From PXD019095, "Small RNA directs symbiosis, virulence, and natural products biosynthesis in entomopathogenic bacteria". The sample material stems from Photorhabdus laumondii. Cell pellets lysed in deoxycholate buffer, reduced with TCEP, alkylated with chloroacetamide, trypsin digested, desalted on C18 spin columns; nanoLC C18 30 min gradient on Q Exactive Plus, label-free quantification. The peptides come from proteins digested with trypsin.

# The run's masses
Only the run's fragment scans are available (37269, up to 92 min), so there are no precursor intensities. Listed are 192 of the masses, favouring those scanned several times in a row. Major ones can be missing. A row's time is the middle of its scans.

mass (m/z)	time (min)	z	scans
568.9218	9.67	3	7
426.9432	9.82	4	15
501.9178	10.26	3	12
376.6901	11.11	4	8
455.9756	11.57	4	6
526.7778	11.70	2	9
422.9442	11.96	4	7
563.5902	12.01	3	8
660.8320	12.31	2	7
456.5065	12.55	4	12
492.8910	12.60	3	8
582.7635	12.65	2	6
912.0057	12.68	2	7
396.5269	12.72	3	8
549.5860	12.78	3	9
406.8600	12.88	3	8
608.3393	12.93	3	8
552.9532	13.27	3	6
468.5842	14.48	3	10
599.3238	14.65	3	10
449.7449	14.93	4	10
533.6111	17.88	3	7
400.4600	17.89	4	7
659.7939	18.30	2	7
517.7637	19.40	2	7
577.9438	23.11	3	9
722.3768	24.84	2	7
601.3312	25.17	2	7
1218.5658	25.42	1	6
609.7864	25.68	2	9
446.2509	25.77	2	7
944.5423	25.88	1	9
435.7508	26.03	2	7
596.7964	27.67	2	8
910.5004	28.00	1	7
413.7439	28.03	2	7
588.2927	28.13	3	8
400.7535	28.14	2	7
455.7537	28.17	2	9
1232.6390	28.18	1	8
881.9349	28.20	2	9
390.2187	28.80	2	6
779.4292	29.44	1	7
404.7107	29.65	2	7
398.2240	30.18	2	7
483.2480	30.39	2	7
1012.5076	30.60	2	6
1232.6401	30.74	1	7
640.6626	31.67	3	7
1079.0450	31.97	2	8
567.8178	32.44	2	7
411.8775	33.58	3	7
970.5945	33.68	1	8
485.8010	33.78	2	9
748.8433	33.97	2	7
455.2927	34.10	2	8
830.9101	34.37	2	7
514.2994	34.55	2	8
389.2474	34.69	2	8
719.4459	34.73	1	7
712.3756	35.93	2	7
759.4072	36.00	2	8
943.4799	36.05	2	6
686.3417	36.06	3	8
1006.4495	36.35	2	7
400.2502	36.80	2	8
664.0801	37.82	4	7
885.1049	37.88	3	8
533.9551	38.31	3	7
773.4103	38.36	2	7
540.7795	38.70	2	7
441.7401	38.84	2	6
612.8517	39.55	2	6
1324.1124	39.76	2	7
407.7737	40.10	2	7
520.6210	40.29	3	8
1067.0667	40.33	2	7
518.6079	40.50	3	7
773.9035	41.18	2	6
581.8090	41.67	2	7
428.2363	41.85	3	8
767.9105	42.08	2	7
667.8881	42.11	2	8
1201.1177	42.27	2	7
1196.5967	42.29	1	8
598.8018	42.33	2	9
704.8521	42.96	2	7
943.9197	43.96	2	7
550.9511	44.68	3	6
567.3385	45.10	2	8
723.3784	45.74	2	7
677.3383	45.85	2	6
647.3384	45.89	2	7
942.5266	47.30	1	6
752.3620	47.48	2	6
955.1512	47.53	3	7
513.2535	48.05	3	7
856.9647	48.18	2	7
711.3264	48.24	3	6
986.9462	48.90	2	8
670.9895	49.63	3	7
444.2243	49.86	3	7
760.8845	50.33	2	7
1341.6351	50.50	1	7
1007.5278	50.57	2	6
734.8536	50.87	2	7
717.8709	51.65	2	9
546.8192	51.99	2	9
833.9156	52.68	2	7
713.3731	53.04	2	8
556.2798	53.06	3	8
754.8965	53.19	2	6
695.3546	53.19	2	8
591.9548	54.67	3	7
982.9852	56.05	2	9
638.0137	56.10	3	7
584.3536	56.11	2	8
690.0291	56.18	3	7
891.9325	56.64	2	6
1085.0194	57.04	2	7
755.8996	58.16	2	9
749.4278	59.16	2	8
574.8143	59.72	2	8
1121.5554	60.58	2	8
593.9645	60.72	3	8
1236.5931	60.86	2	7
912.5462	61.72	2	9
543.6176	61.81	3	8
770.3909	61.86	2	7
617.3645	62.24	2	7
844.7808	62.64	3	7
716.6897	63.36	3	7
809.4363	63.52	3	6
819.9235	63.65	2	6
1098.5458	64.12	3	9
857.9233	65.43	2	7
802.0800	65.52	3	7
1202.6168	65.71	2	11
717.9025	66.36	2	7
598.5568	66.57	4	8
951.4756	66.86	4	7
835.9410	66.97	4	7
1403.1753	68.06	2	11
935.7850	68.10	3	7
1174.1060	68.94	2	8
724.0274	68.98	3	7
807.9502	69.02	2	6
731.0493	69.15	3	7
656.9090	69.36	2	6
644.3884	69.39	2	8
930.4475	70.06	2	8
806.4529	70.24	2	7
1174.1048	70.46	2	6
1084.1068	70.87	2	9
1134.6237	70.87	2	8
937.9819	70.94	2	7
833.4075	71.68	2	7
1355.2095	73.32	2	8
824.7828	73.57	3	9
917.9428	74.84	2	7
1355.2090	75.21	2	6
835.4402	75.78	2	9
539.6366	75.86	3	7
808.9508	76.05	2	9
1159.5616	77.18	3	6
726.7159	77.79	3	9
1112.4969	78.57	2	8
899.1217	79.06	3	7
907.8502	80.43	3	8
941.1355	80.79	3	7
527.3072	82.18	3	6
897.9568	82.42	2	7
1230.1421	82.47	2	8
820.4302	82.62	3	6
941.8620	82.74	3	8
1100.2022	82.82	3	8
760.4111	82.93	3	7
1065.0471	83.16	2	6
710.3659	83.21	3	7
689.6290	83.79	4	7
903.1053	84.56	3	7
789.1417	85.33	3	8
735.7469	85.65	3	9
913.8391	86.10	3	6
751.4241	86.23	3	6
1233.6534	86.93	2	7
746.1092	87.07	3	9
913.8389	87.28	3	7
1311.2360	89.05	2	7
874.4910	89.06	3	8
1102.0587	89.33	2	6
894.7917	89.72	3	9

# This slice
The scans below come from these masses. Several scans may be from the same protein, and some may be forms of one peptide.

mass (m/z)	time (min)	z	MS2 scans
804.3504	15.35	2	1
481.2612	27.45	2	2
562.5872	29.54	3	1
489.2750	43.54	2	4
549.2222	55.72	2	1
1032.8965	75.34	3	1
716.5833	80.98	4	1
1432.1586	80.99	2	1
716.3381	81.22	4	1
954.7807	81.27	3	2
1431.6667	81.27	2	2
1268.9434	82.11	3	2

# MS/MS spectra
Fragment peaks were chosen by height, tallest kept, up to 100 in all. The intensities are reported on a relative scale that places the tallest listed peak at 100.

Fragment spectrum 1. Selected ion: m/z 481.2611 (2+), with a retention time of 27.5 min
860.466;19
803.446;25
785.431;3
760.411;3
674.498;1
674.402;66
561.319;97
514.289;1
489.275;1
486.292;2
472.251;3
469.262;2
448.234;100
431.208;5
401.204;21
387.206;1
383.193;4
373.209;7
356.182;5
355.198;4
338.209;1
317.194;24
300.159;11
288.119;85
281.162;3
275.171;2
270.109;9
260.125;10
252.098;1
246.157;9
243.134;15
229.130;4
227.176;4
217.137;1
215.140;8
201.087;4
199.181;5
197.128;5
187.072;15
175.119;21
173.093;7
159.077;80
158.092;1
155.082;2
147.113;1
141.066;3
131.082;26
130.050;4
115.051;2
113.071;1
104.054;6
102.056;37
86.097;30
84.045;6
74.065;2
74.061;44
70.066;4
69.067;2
Assignment: TGELIMAAR (confidence 99%)
From: Transcription termination/antitermination protein NusA (nusA, A0A6L9JKR9)
What each peak is: y1 (175.119); y2 (246.157); y3 (317.194); y4 (448.234); y5 (561.319); y5^2 (281.162); y6 (674.402); y7 (803.446); y8 (860.466); b2 (159.077); b3 (288.119); b4 (401.204); b5 (514.289); y1-17 (158.092); y2-17 (229.130); y4-17 (431.208); y7-18 (785.431); b2-18 (141.066); b3-18 (270.109); b4-18 (383.193); a1 (74.061); a2 (131.082); a3 (260.125); a4 (373.209); a5 (486.292); precursor-18^2 (472.251); internal GE (187.072); internal LI-28 (199.181); internal EL-28 (215.140); internal LI (227.176); internal EL (243.134); internal GEL (300.159); internal IMAA (387.206); imm(E-18) (84.045); imm(L/I) (86.097); imm(E) (102.056); imm(M) (104.054)

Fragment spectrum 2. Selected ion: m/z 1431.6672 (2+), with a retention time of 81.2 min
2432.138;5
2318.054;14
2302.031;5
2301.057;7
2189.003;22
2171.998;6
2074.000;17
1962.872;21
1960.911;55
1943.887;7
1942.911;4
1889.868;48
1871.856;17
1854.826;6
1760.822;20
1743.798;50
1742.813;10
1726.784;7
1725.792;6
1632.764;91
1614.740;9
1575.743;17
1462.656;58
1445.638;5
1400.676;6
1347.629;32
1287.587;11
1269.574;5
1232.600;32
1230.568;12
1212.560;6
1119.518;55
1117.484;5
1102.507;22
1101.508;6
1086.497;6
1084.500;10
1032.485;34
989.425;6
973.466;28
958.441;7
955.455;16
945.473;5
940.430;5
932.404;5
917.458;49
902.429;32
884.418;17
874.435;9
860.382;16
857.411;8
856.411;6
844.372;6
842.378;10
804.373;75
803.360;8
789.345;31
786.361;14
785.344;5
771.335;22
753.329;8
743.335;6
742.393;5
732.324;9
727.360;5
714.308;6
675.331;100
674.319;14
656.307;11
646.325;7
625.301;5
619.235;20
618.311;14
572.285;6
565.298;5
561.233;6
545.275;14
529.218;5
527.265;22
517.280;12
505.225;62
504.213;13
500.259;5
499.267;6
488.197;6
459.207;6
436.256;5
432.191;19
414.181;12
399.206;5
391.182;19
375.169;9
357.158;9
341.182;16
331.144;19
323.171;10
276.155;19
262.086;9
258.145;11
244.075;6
Assignment: GIC(cam)TLEDLAEQGIDDLSDIEGLNDEK (confidence 99%)
From: Transcription termination/antitermination protein NusA (nusA, A0A6L9JKR9)
What each peak is: y2 (276.155); y3 (391.182); y4 (505.225); y5 (618.311); y6 (675.331); y7 (804.373); y8 (917.458); y9 (1032.485); y10 (1119.518); y11 (1232.600); y12 (1347.629); y13 (1462.656); y14 (1575.743); y15 (1632.764); y16 (1760.822); y17 (1889.868); y18 (1960.911); y19 (2074.000); y20 (2189.003); y21 (2318.054); b3 (331.144); b4 (432.191); b5 (545.275); b6 (674.319); b7 (789.345); b8 (902.429); b9 (973.466); b10 (1102.507); b11 (1230.568); b12 (1287.587); b13 (1400.676); b16 (1743.798); y2-18 (258.145); y4-17 (488.197); y7-18 (786.361); y10-18 (1101.508); y13-17 (1445.638); y15-18 (1614.740); y16-18 (1742.813); y17-18 (1871.856); y18-17 (1943.887); y20-17 (2171.998); y20-17^2 (1086.497); b4-18 (414.181); b5-18 (527.265); b6-18 (656.307); b7-18 (771.335); b8-18 (884.418); b9-18 (955.455); b10-18 (1084.500); b11-18 (1212.560); b12-18 (1269.574); b16-18 (1725.792); b16-17 (1726.784); a5 (517.280); a6 (646.325); a8 (874.435); a9 (945.473); internal C(cam)T-18 (244.075); internal C(cam)T (262.086); internal IC(cam)T-18 (357.158); internal IC(cam)T (375.169); internal TLED (459.207); internal C(cam)TLE (504.213)

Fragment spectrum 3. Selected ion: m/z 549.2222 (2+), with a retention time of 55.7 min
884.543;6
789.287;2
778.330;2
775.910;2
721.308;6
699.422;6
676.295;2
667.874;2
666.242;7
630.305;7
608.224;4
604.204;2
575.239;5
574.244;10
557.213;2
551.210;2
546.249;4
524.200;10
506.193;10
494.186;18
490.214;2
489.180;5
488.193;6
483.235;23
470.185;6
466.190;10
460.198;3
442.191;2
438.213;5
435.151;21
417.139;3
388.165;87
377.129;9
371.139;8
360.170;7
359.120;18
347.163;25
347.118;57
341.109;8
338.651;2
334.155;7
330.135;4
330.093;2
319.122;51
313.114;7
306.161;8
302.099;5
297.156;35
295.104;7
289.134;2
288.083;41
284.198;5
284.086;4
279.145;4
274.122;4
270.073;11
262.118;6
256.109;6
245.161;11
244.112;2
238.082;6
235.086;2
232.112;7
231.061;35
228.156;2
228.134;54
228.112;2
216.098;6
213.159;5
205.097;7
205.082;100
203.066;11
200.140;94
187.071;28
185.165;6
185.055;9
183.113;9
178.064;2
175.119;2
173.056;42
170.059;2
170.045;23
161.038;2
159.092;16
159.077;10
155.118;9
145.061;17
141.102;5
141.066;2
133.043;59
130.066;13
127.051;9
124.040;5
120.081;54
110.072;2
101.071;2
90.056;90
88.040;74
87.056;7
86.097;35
Assignment: NIC(cam)WFGDDA (confidence 99%)
From: Transcription termination/antitermination protein NusA (nusA, A0A6L9JKR9)
What each peak is: y1 (90.056); y2 (205.082); y4 (377.129); y5 (524.200); b2 (228.134); b3 (388.165); b4 (574.244); b5 (721.308); b6 (778.330); y2-18 (187.071); y3-18 (302.099); y4-18 (359.120); y5-18 (506.193); b3-17 (371.139); b4-17 (557.213); a1 (87.056); a2 (200.140); a3 (360.170); a4 (546.249); internal GD-28 (145.061); internal GD (173.056); internal DD-28 (203.066); internal FG (205.097); internal DD (231.061); internal IC(cam) (274.122); internal GDD (288.083); internal WF-28 (306.161); internal C(cam)W-28 (319.122); internal WF (334.155); internal C(cam)W (347.118); internal FGDD (435.151); internal IC(cam)W (460.198); internal C(cam)WF (494.186); internal C(cam)WFG (551.210); imm(L/I) (86.097); imm(D) (88.040); imm(F) (120.081); imm(C(cam)) (133.043); imm(W) (159.092); b4 M+1 (575.239)

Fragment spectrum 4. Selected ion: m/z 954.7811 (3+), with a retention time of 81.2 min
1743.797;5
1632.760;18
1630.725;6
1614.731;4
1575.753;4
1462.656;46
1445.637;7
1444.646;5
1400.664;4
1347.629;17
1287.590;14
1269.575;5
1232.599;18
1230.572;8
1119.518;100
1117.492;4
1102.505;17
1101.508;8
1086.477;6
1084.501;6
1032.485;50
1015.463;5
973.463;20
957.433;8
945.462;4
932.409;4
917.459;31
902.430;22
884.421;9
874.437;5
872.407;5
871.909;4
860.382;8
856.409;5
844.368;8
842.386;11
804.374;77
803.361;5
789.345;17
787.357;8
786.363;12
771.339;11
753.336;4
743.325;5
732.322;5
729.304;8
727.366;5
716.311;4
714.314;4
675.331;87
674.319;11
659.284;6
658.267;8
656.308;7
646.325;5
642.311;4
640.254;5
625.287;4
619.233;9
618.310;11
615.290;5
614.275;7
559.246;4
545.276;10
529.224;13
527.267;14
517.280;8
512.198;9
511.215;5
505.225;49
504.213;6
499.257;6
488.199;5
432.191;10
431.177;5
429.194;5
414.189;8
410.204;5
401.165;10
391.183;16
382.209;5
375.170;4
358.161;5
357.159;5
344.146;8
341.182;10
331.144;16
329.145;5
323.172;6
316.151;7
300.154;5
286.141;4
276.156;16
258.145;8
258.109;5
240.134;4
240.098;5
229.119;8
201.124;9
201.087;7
The same neutral mass as scan 2, in a different charge state and at about the same time. Recurring here: that scan's y8, y9, y10, y11, y12, y13, y14 and y15.
Assignment: GIC(cam)TLEDLAEQGIDDLSDIEGLNDEK (confidence 99%)
From: Transcription termination/antitermination protein NusA (nusA, A0A6L9JKR9)
What each peak is: y2 (276.156); y3 (391.183); y4 (505.225); y5 (618.310); y6 (675.331); y7 (804.374); y8 (917.459); y9 (1032.485); y10 (1119.518); y11 (1232.599); y12 (1347.629); y13 (1462.656); y14 (1575.753); y15 (1632.760); b3 (331.144); b4 (432.191); b5 (545.276); b6 (674.319); b7 (789.345); b8 (902.430); b9 (973.463); b10 (1102.505); b11 (1230.572); b12 (1287.590); b13 (1400.664); b15 (1630.725); b16 (1743.797); y2-18 (258.145); y4-17 (488.199); y7-18 (786.363); y9-17 (1015.463); y10-18 (1101.508); y13-18 (1444.646); y13-17 (1445.637); y16-18^2 (871.909); y16-17^2 (872.407); b5-18 (527.267); b6-18 (656.308); b7-18 (771.339); b8-18 (884.421); b10-18 (1084.501); b12-18 (1269.575); a5 (517.280); a6 (646.325); a8 (874.437); a9 (945.462); internal AE (201.087); internal LS (201.124); internal DL (229.119); internal EQ-18 (240.098); internal EQ (258.109); internal GID (286.141); internal DLA (300.154); internal DLS (316.151); internal AEQ (329.145); internal IDD (344.146); internal IC(cam)T-18 (357.159); internal LED (358.161); internal IC(cam)T (375.170); internal GIDD (401.165); internal EDLA (429.194); internal DDLS (431.177); internal C(cam)TLE (504.213); y7-18 M+1 (787.357)

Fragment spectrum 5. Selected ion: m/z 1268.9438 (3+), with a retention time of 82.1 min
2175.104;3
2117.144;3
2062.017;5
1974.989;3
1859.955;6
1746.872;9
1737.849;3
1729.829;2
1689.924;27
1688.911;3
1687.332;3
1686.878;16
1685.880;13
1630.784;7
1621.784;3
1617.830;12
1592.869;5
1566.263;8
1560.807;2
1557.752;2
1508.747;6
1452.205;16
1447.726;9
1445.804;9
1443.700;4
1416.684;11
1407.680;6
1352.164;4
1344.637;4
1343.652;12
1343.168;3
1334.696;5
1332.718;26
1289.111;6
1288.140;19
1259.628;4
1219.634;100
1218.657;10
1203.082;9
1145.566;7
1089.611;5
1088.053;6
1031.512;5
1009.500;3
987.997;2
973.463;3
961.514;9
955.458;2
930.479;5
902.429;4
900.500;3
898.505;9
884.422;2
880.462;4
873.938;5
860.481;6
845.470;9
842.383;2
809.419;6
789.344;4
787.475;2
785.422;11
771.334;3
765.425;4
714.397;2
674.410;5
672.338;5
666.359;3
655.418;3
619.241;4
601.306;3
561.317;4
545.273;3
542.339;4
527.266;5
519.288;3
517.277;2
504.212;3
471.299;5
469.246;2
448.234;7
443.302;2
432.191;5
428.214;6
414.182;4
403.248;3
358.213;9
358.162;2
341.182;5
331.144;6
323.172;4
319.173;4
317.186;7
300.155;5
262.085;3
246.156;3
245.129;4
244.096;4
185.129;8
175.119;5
Against scan 4, the neutral mass is about 942.49 Da heavier. The peaks in common include that scan's b3, b4, b5, b7, b8 and b9. Moved by the same mass: scan 4's y2 to 1218.657 (y11 here), y4 to 1447.726 (y13 here), y5 to 1560.807 (y14 here), y6 to 1617.830 (y15 here), y7 to 1746.872 (y16 here).
Assignment: GIC(cam)TLEDLAEQGIDDLSDIEGLNDEKTGELIMAAR (confidence 99%)
From: Transcription termination/antitermination protein NusA (nusA, A0A6L9JKR9)
What each peak is: y1 (175.119); y2 (246.156); y4 (448.234); y5 (561.317); y6 (674.410); y9 (961.514); y10 (1089.611); y11 (1218.657); y13 (1447.726); y14 (1560.807); y15 (1617.830); y15^2 (809.419); y16 (1746.872); y16^2 (873.938); y17 (1859.955); y17^2 (930.479); y18 (1974.989); y18^2 (987.997); y19 (2062.017); y19^2 (1031.512); y20 (2175.104); y20^2 (1088.053); y21^2 (1145.566); y22^2 (1203.082); y23^2 (1259.628); y24^2 (1288.140); y25^2 (1352.164); y26^2 (1416.684); y27^2 (1452.205); y28^2 (1508.747); y31^2 (1687.332); y32^2 (1737.849); b3 (331.144); b4 (432.191); b5 (545.273); b7 (789.344); b8 (902.429); b9 (973.463); y25-18^2 (1343.168); y25-17^2 (1343.652); y26-18^2 (1407.680); y27-17^2 (1443.700); y30-18^2 (1621.784); b4-18 (414.182); b5-18 (527.266); b7-18 (771.334); b8-18 (884.422); b9-18 (955.458); a5 (517.277); internal LA (185.129); internal IM (245.129); internal C(cam)T (262.085); internal DLA (300.155); internal LED (358.162); internal LIM (358.213); internal EQGI (428.214); internal C(cam)TLE (504.212)

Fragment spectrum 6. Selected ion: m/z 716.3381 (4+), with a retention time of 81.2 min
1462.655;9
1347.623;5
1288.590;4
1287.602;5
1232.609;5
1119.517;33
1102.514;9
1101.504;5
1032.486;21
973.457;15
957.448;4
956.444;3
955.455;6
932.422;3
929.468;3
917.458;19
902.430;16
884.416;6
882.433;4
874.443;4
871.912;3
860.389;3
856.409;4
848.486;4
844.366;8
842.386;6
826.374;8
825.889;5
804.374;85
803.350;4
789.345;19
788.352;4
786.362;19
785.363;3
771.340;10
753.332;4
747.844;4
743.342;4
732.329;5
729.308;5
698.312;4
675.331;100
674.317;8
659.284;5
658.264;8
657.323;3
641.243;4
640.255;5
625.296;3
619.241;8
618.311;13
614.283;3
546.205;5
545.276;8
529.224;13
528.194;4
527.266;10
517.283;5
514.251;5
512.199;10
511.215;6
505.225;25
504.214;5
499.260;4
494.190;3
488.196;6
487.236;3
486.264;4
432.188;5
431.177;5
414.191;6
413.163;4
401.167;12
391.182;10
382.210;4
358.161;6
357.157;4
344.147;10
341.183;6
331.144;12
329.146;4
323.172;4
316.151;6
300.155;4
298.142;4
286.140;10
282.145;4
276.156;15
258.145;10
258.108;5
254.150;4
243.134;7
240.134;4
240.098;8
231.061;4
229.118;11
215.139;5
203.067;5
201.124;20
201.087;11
Same neutral mass as scan 4, at another charge and at about the same time. The peaks in common include scan 4's y6, y7, y8, y9, y10, y11, y12 and y13.
Assignment: GIC(cam)TLEDLAEQGIDDLSDIEGLNDEK (confidence 99%)
From: Transcription termination/antitermination protein NusA (nusA, A0A6L9JKR9)
What each peak is: y2 (276.156); y3 (391.182); y4 (505.225); y5 (618.311); y6 (675.331); y7 (804.374); y8 (917.458); y9 (1032.486); y10 (1119.517); y11 (1232.609); y12 (1347.623); y13 (1462.655); b3 (331.144); b4 (432.188); b5 (545.276); b6 (674.317); b7 (789.345); b8 (902.430); b10 (1102.514); y2-18 (258.145); y4-17 (488.196); y6-18 (657.323); y7-18 (786.362); y10-18 (1101.504); y16-18^2 (871.912); b5-18 (527.266); b7-18 (771.340); b8-18 (884.416); b9-18 (955.455); a5 (517.283); a8 (874.443); internal AE (201.087); internal LS (201.124); internal SD (203.067); internal TL (215.139); internal DL (229.118); internal DD (231.061); internal EQ-18 (240.098); internal LE (243.134); internal EQ (258.108); internal GID (286.140); internal DLS-18 (298.142); internal DLA (300.155); internal DLS (316.151); internal AEQ (329.146); internal IDD (344.147); internal LED (358.161); internal GIDD (401.167); internal DDLS (431.177); internal C(cam)TLE (504.214); b9-18 M+1 (956.444); b9-18 M+2 (957.448)

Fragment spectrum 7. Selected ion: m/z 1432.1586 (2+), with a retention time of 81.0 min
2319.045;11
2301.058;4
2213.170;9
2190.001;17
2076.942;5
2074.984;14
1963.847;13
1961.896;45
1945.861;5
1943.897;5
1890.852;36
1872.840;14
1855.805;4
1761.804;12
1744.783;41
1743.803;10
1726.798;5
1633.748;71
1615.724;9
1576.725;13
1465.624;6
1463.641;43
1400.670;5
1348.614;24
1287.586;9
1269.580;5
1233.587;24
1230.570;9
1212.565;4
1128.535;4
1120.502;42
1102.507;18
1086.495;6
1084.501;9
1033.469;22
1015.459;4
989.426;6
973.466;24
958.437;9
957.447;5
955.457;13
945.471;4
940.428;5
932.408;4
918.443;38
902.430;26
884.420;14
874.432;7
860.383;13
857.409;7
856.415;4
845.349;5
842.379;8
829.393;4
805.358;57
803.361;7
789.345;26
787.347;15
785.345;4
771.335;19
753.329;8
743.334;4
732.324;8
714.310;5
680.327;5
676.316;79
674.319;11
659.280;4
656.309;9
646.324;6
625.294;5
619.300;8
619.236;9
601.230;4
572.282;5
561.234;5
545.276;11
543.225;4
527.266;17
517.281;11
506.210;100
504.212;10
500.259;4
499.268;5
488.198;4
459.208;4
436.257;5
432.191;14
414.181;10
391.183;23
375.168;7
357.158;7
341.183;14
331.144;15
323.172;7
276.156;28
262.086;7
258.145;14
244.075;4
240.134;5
Relative to scan 6, this peptide measures about 0.98 Da heavier. The peaks in common include scan 6's b4, b5, b6, b7, b8, b10, y2 and y3. Shifted by that mass: scan 6's y4 to 506.210, y5 to 619.300, y6 to 676.316, y7 to 805.358, y8 to 918.443.
Assignment: GIC(cam)TLEDLAEQGIDDLSDIEGLN(deam)DEK (confidence 99%)
From: Transcription termination/antitermination protein NusA (nusA, A0A6L9JKR9)
What each peak is: y2 (276.156); y3 (391.183); y4 (506.210); y5 (619.300); y6 (676.316); y7 (805.358); y8 (918.443); y9 (1033.469); y10 (1120.502); y11 (1233.587); y12 (1348.614); y13 (1463.641); y13^2 (732.324); y14 (1576.725); y15 (1633.748); y16 (1761.804); y17 (1890.852); y18 (1961.896); y19 (2074.984); y20 (2190.001); y21 (2319.045); b3 (331.144); b4 (432.191); b5 (545.276); b6 (674.319); b7 (789.345); b8 (902.430); b9 (973.466); b10 (1102.507); b11 (1230.570); b12 (1287.586); b13 (1400.670); b16 (1743.803); b18 (1945.861); y2-18 (258.145); y4-18 (488.198); y7-18 (787.347); y9-18 (1015.459); y15-18 (1615.724); y16-17 (1744.783); y17-18 (1872.840); y20-18^2 (1086.495); b4-18 (414.181); b5-18 (527.266); b6-18 (656.309); b7-18 (771.335); b8-18 (884.420); b9-18 (955.457); b10-18 (1084.501); b11-18 (1212.565); b12-18 (1269.580); b16-17 (1726.798); a5 (517.281); a6 (646.324); a8 (874.432); a9 (945.471); internal C(cam)T-18 (244.075); internal C(cam)T (262.086); internal IC(cam)T-18 (357.158); internal IC(cam)T (375.168); internal TLED (459.208); internal C(cam)TLE (504.212)

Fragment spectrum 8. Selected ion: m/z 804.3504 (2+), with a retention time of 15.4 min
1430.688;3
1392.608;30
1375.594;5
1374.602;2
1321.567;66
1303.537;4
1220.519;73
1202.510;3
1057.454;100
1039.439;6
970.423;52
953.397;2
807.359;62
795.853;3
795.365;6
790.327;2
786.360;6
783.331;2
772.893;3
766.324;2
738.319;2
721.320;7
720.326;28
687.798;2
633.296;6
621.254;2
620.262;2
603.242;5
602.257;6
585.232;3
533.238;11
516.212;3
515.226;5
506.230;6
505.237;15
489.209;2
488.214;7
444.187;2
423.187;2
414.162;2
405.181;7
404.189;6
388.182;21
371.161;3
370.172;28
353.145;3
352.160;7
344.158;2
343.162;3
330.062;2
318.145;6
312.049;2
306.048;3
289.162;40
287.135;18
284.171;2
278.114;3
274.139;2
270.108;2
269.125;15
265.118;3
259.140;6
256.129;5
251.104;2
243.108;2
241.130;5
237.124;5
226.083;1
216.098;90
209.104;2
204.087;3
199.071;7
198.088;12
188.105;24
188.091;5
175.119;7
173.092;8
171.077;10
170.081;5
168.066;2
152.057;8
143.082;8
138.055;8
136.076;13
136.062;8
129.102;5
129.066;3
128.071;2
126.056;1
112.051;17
Assignment: NTATYSYSSQTDNR (confidence 99%)
From: Fimbria/pilus outer membrane usher protein (GPY51_07880, A0A6L9JPY0)
What each peak is: y1 (175.119); y2 (289.162); y3 (404.189); y4 (505.237); y5 (633.296); y6 (720.326); y7 (807.359); y8 (970.423); y9 (1057.454); y10 (1220.519); y11 (1321.567); y12 (1392.608); b2 (216.098); b3 (287.135); b4 (388.182); y4-17 (488.214); y7-17 (790.327); y8-17 (953.397); y9-18 (1039.439); y10-18 (1202.510); y12-18 (1374.602); y12-18^2 (687.798); y13-18^2 (738.319); b2-18 (198.088); b2-17 (199.071); b3-18 (269.125); b3-17 (270.108); b4-18 (370.172); b5-18 (533.238); b6-18 (620.262); b6-17 (621.254); b7-18 (783.331); a2 (188.105); a3 (259.140); internal TA (173.092); internal TY-28 (237.124); internal YS (251.104); internal TAT-18 (256.129); internal TY (265.118); internal TAT (274.139); internal YSY (414.162); internal ATYS (423.187); imm(Y) (136.076); y4-17 M+1 (489.209); y6 M+1 (721.320)

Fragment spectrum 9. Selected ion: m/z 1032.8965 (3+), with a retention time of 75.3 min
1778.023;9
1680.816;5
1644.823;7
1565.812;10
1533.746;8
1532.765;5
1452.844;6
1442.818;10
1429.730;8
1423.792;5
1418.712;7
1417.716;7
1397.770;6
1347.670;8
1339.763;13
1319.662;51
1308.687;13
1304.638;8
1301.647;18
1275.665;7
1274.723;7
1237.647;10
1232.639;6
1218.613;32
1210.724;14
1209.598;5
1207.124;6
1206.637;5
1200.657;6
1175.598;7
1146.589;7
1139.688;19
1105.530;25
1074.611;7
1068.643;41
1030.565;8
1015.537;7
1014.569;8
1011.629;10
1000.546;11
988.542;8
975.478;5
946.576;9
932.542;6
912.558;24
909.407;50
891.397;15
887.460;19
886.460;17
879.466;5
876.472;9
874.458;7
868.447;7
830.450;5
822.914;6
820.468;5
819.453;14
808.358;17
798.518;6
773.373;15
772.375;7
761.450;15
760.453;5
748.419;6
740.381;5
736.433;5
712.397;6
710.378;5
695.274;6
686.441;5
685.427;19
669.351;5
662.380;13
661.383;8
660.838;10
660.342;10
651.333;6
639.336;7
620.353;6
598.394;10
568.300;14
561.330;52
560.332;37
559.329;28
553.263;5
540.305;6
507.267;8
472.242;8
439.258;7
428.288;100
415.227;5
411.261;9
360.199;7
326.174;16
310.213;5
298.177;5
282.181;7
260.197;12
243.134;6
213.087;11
Assignment: HGEGNAELTPVLTPDLLEAAGVNISGIPALK (confidence 99%)
From: Fimbria/pilus outer membrane usher protein (GPY51_07880, A0A6L9JPY0)
What each peak is: y2 (260.197); y4 (428.288); y6 (598.394); y7 (685.427); y8 (798.518); y9 (912.558); y10 (1011.629); y11 (1068.643); y12 (1139.688); y13 (1210.724); y14 (1339.763); y15 (1452.844); y18 (1778.023); b7 (695.274); b8 (808.358); b9 (909.407); b11 (1105.530); b11^2 (553.263); b12 (1218.613); b13 (1319.662); b13^2 (660.342); b16 (1644.823); b16^2 (822.914); b17^2 (879.466); b24^2 (1206.637); y4-17 (411.261); y12-18^2 (561.330); y14-18^2 (661.383); b9-18 (891.397); b13-18 (1301.647); b13-18^2 (651.333); internal PD (213.087); internal EL (243.134); internal IPA (282.181); internal TPV (298.177); internal PVL (310.213); internal PDL (326.174); internal PDLL (439.258); internal PDLLE (568.300); internal PDLLEA (639.336); b13^2 M+1 (660.838); y7 M+1 (686.441); b24^2 M+1 (1207.124)

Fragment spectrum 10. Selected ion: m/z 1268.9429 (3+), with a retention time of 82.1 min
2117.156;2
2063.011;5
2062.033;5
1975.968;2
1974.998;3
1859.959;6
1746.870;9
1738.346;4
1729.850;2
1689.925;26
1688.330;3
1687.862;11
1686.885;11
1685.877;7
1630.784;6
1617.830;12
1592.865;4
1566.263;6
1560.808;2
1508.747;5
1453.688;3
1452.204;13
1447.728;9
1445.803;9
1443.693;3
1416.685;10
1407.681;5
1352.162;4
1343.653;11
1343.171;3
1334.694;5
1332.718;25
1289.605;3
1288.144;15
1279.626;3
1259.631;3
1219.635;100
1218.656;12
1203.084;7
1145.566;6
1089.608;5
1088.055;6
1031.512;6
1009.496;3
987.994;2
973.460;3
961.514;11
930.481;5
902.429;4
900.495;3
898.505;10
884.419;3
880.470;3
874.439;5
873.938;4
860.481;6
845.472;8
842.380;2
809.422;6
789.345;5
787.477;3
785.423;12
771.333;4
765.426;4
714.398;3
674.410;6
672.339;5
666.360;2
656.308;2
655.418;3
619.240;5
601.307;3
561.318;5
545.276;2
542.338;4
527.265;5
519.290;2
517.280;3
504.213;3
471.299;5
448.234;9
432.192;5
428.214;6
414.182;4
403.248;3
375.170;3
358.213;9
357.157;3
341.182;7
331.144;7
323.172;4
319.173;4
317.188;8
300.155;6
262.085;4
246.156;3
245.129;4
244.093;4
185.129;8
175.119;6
The same precursor as scan 5 and at about the same time. The peaks in common include scan 5's y21^2, y22^2, y23^2, y24^2, y25^2, y26^2, y27^2 and y28^2.
Assignment: GIC(cam)TLEDLAEQGIDDLSDIEGLNDEKTGELIMAAR (confidence 99%)
From: Transcription termination/antitermination protein NusA (nusA, A0A6L9JKR9)
What each peak is: y1 (175.119); y2 (246.156); y4 (448.234); y5 (561.318); y6 (674.410); y9 (961.514); y10 (1089.608); y11 (1218.656); y13 (1447.728); y14 (1560.808); y15 (1617.830); y15^2 (809.422); y16 (1746.870); y16^2 (873.938); y17 (1859.959); y17^2 (930.481); y18 (1974.998); y18^2 (987.994); y19 (2062.033); y19^2 (1031.512); y20^2 (1088.055); y21^2 (1145.566); y22^2 (1203.084); y23^2 (1259.631); y24^2 (1288.144); y25^2 (1352.162); y26^2 (1416.685); y27^2 (1452.204); y28^2 (1508.747); b3 (331.144); b4 (432.192); b5 (545.276); b7 (789.345); b8 (902.429); b9 (973.460); y16-17 (1729.850); y24-17^2 (1279.626); y25-18^2 (1343.171); y25-17^2 (1343.653); y26-18^2 (1407.681); y27-17^2 (1443.693); b4-18 (414.182); b5-18 (527.265); b6-18 (656.308); b7-18 (771.333); b8-18 (884.419); a5 (517.280); a8 (874.439); internal LA (185.129); internal IM (245.129); internal C(cam)T (262.085); internal DLA (300.155); internal IC(cam)T-18 (357.157); internal LIM (358.213); internal IC(cam)T (375.170); internal EQGI (428.214); internal C(cam)TLE (504.213); y19 M+1 (2063.011)

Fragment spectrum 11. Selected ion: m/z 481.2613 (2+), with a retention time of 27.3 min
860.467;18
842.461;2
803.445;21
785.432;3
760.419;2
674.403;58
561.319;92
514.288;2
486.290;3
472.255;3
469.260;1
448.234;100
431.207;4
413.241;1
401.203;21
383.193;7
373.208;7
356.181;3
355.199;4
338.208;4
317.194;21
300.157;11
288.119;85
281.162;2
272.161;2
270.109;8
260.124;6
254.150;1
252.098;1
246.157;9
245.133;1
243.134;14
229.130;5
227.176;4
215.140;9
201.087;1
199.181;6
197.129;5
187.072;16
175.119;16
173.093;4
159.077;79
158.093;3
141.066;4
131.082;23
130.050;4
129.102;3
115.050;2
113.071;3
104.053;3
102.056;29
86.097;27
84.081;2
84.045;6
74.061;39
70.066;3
The same precursor as scan 1 and at about the same time. Recurring here: scan 1's y2, y3, y4, y5, y5^2, y6, y7 and y8.
Assignment: TGELIMAAR (confidence 99%)
From: Transcription termination/antitermination protein NusA (nusA, A0A6L9JKR9)
What each peak is: y1 (175.119); y2 (246.157); y3 (317.194); y4 (448.234); y5 (561.319); y5^2 (281.162); y6 (674.403); y7 (803.445); y8 (860.467); b2 (159.077); b3 (288.119); b4 (401.203); b5 (514.288); y1-17 (158.093); y2-17 (229.130); y4-17 (431.207); y7-18 (785.432); y8-18 (842.461); b2-18 (141.066); b3-18 (270.109); b4-18 (383.193); a1 (74.061); a2 (131.082); a3 (260.124); a4 (373.208); a5 (486.290); precursor-18^2 (472.255); internal GE (187.072); internal LI-28 (199.181); internal EL-28 (215.140); internal LI (227.176); internal EL (243.134); internal IM (245.133); internal GEL (300.157); internal GELI (413.241); imm(E-18) (84.045); imm(L/I) (86.097); imm(E) (102.056); imm(M) (104.053)

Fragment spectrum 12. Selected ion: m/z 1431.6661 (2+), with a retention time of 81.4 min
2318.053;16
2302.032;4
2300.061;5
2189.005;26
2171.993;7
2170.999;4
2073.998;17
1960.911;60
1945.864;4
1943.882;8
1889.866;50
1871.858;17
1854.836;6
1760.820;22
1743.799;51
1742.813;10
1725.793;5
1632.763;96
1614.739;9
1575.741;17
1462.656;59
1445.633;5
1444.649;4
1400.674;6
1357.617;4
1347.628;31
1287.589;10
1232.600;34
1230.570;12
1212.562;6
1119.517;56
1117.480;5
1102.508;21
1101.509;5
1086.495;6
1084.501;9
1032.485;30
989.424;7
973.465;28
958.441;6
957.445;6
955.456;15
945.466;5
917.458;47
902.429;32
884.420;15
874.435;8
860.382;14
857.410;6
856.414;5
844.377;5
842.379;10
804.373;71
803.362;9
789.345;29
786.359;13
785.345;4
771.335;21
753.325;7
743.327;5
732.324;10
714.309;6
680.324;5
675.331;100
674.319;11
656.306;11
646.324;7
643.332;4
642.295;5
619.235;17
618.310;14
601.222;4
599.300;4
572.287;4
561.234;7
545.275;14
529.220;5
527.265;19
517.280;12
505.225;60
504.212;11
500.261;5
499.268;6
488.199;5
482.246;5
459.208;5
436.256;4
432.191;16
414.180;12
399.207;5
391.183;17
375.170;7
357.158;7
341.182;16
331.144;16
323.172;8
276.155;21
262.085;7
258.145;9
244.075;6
The same precursor as scan 2 and at about the same time. The peaks in common include that scan's y14, y15, y16, y17, y18, y19, y20 and y21.
Assignment: GIC(cam)TLEDLAEQGIDDLSDIEGLNDEK (confidence 99%)
From: Transcription termination/antitermination protein NusA (nusA, A0A6L9JKR9)
What each peak is: y2 (276.155); y3 (391.183); y4 (505.225); y5 (618.310); y6 (675.331); y7 (804.373); y8 (917.458); y9 (1032.485); y10 (1119.517); y11 (1232.600); y12 (1347.628); y13 (1462.656); y14 (1575.741); y15 (1632.763); y16 (1760.820); y17 (1889.866); y18 (1960.911); y19 (2073.998); y20 (2189.005); y21 (2318.053); b3 (331.144); b4 (432.191); b5 (545.275); b6 (674.319); b7 (789.345); b8 (902.429); b9 (973.465); b10 (1102.508); b11 (1230.570); b12 (1287.589); b13 (1400.674); b16 (1743.799); b18 (1945.864); y2-18 (258.145); y4-17 (488.199); y7-18 (786.359); y10-18 (1101.509); y13-18 (1444.649); y13-17 (1445.633); y15-18 (1614.739); y16-18 (1742.813); y17-18 (1871.858); y18-17 (1943.882); y20-17 (2171.993); y20-17^2 (1086.495); y21-18 (2300.061); b4-18 (414.180); b5-18 (527.265); b6-18 (656.306); b7-18 (771.335); b8-18 (884.420); b9-18 (955.456); b10-18 (1084.501); b11-18 (1212.562); b16-18 (1725.793); a5 (517.280); a6 (646.324); a8 (874.435); a9 (945.466); internal C(cam)T-18 (244.075); internal C(cam)T (262.085); internal IC(cam)T-18 (357.158); internal IC(cam)T (375.170); internal TLED (459.208); internal C(cam)TLE (504.212)

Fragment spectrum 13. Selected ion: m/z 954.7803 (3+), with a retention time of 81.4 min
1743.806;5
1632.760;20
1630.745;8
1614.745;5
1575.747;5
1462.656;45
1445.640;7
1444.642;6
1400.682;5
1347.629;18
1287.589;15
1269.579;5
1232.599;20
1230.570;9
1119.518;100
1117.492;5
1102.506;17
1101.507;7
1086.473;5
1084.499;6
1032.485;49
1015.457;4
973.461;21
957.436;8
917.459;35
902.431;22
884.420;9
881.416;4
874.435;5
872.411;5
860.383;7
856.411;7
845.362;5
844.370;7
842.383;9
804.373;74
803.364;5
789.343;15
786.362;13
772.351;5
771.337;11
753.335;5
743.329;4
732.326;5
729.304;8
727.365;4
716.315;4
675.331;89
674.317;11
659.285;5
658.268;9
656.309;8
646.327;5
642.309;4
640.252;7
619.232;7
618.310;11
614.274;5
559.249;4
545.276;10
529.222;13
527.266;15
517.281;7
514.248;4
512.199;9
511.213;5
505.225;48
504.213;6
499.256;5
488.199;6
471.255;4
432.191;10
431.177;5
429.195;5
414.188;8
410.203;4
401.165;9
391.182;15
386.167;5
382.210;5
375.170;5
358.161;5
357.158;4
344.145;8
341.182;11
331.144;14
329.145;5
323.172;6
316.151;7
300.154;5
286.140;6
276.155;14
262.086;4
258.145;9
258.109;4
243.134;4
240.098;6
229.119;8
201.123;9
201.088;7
Same neutral mass as scan 2, at another charge and at about the same time. Recurring here: that scan's y8, y9, y10, y11, y12, y13, y14 and y15.
Assignment: GIC(cam)TLEDLAEQGIDDLSDIEGLNDEK (confidence 99%)
From: Transcription termination/antitermination protein NusA (nusA, A0A6L9JKR9)
What each peak is: y2 (276.155); y3 (391.182); y4 (505.225); y5 (618.310); y6 (675.331); y7 (804.373); y8 (917.459); y9 (1032.485); y10 (1119.518); y11 (1232.599); y12 (1347.629); y13 (1462.656); y14 (1575.747); y15 (1632.760); b3 (331.144); b4 (432.191); b5 (545.276); b6 (674.317); b7 (789.343); b8 (902.431); b9 (973.461); b10 (1102.506); b11 (1230.570); b12 (1287.589); b13 (1400.682); b16 (1743.806); y2-18 (258.145); y4-17 (488.199); y7-18 (786.362); y9-17 (1015.457); y10-18 (1101.507); y13-18 (1444.642); y13-17 (1445.640); y15-18 (1614.745); b5-18 (527.266); b6-18 (656.309); b7-18 (771.337); b8-18 (884.420); b10-18 (1084.499); b12-18 (1269.579); a5 (517.281); a6 (646.327); a8 (874.435); internal AE (201.088); internal LS (201.123); internal DL (229.119); internal EQ-18 (240.098); internal LE (243.134); internal EQ (258.109); internal C(cam)T (262.086); internal GID (286.140); internal DLA (300.154); internal DLS (316.151); internal AEQ (329.145); internal IDD (344.145); internal IC(cam)T-18 (357.158); internal LED (358.161); internal IC(cam)T (375.170); internal AEQG (386.167); internal GIDD (401.165); internal EDLA (429.195); internal DDLS (431.177); internal C(cam)TLE (504.213); b7-18 M+1 (772.351)

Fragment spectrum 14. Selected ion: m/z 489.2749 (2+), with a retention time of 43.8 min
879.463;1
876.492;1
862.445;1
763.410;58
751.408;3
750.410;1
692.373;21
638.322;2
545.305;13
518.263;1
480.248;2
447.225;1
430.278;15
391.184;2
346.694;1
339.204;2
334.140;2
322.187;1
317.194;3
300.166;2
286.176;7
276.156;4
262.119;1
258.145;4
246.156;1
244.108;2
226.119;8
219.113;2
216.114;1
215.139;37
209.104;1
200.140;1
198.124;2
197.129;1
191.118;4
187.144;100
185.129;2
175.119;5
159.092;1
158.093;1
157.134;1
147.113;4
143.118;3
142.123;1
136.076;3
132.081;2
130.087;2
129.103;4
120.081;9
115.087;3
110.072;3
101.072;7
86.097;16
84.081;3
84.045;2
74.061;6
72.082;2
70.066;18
Assignment: TLAFDLAAR (confidence 99%)
From: Transcription termination/antitermination protein NusA (nusA, A0A6L9JKR9)
What each peak is: y1 (175.119); y2 (246.156); y3 (317.194); y4 (430.278); y5 (545.305); y6 (692.373); y6^2 (346.694); y7 (763.410); y8 (876.492); b2 (215.139); b3 (286.176); y1-17 (158.093); y3-17 (300.166); b2-18 (197.129); a1 (74.061); a2 (187.144); internal LA-28 (157.134); internal LA (185.129); internal AF-28 (191.118); internal AF (219.113); internal AFD (334.140); internal LAFD (447.225); imm(L/I) (86.097); imm(F) (120.081)

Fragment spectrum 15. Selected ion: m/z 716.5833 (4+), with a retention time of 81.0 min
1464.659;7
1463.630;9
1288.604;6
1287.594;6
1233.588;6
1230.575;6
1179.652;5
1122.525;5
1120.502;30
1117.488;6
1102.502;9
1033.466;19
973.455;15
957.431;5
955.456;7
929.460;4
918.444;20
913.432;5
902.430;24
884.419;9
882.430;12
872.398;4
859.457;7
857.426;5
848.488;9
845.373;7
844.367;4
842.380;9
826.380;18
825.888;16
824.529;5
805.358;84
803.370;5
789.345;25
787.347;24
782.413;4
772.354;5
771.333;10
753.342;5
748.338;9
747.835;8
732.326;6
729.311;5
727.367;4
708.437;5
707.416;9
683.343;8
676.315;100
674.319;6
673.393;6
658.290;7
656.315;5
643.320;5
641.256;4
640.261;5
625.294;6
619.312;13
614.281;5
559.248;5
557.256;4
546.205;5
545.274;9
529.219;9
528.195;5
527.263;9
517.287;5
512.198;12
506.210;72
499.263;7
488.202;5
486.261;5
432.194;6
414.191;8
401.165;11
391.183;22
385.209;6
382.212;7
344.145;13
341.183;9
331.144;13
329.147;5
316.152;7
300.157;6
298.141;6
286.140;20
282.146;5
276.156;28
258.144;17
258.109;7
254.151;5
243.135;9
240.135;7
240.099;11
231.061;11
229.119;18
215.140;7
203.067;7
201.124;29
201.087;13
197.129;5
The same neutral mass as scan 7, at another charge and at about the same time. The peaks in common include that scan's y6, y7, y8, y9, y10, y11, y13 and y13^2.
Assignment: GIC(cam)TLEDLAEQGIDDLSDIEGLN(deam)DEK (confidence 99%)
From: Transcription termination/antitermination protein NusA (nusA, A0A6L9JKR9)
What each peak is: y2 (276.156); y3 (391.183); y4 (506.210); y6 (676.315); y7 (805.358); y8 (918.444); y9 (1033.466); y10 (1120.502); y11 (1233.588); y13 (1463.630); y13^2 (732.326); b3 (331.144); b4 (432.194); b5 (545.274); b6 (674.319); b7 (789.345); b8 (902.430); b10 (1102.502); b11 (1230.575); b12 (1287.594); y2-18 (258.144); y4-18 (488.202); y7-18 (787.347); y16-18^2 (872.398); b5-18 (527.263); b6-18 (656.315); b7-18 (771.333); b8-18 (884.419); b9-18 (955.456); a5 (517.287); internal TL-18 (197.129); internal AE (201.087); internal LS (201.124); internal SD (203.067); internal TL (215.140); internal DL (229.119); internal DD (231.061); internal EQ-18 (240.099); internal LE (243.135); internal EQ (258.109); internal GID (286.140); internal DLS-18 (298.141); internal DLA (300.157); internal DLS (316.152); internal AEQ (329.147); internal IDD (344.145); internal GIDD (401.165); b12 M+1 (1288.604)

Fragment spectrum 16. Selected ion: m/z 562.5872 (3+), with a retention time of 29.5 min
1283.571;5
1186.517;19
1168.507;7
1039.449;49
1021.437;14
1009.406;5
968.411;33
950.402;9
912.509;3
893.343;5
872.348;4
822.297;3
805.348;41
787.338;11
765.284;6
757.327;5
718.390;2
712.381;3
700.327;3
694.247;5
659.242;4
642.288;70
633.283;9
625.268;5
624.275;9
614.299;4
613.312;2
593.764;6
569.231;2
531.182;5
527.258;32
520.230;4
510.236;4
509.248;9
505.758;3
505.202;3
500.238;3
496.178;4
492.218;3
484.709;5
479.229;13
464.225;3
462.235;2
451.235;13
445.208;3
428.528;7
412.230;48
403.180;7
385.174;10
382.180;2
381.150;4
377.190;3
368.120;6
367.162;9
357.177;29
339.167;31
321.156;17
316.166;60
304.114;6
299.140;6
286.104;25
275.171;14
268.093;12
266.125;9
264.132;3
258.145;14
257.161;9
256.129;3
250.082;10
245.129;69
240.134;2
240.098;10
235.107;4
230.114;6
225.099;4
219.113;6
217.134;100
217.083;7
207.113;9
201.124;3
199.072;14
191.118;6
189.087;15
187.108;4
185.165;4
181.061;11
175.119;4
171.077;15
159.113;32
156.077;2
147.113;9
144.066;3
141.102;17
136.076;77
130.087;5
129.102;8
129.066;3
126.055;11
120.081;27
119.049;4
Assignment: unidentified

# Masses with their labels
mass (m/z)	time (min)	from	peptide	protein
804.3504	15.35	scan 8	NTATYSYSSQTDNR	Fimbria/pilus outer membrane usher protein (A0A6L9JPY0)
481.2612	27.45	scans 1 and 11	TGELIMAAR	nusA
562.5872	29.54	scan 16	unassigned	-
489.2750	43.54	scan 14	TLAFDLAAR	nusA
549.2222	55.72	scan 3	NIC(cam)WFGDDA	nusA
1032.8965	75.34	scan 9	HGEGNAELTPVLTPDLLEAAGVNISGIPALK	Fimbria/pilus outer membrane usher protein (A0A6L9JPY0)
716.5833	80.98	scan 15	GIC(cam)TLEDLAEQGIDDLSDIEGLN(deam)DEK	nusA
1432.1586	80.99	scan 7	GIC(cam)TLEDLAEQGIDDLSDIEGLN(deam)DEK	nusA
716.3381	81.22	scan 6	GIC(cam)TLEDLAEQGIDDLSDIEGLNDEK	nusA
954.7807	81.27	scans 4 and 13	GIC(cam)TLEDLAEQGIDDLSDIEGLNDEK	nusA
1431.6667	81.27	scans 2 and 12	GIC(cam)TLEDLAEQGIDDLSDIEGLNDEK	nusA
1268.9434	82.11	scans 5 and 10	GIC(cam)TLEDLAEQGIDDLSDIEGLNDEKTGELIMAAR	nusA

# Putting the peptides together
- Scans 1, 2, 3, 4, 5, 6, 7, 10, 11, 12, 13, 14 and 15: 5 peptides of Transcription termination/antitermination protein NusA (nusA, A0A6L9JKR9). These scans cover residues 450-502 of its 502 residues.
- Scans 8 and 9: 2 peptides of Fimbria/pilus outer membrane usher protein (GPY51_07880, A0A6L9JPY0). These scans cover residues 80-110 and 211-224 of its 876 residues.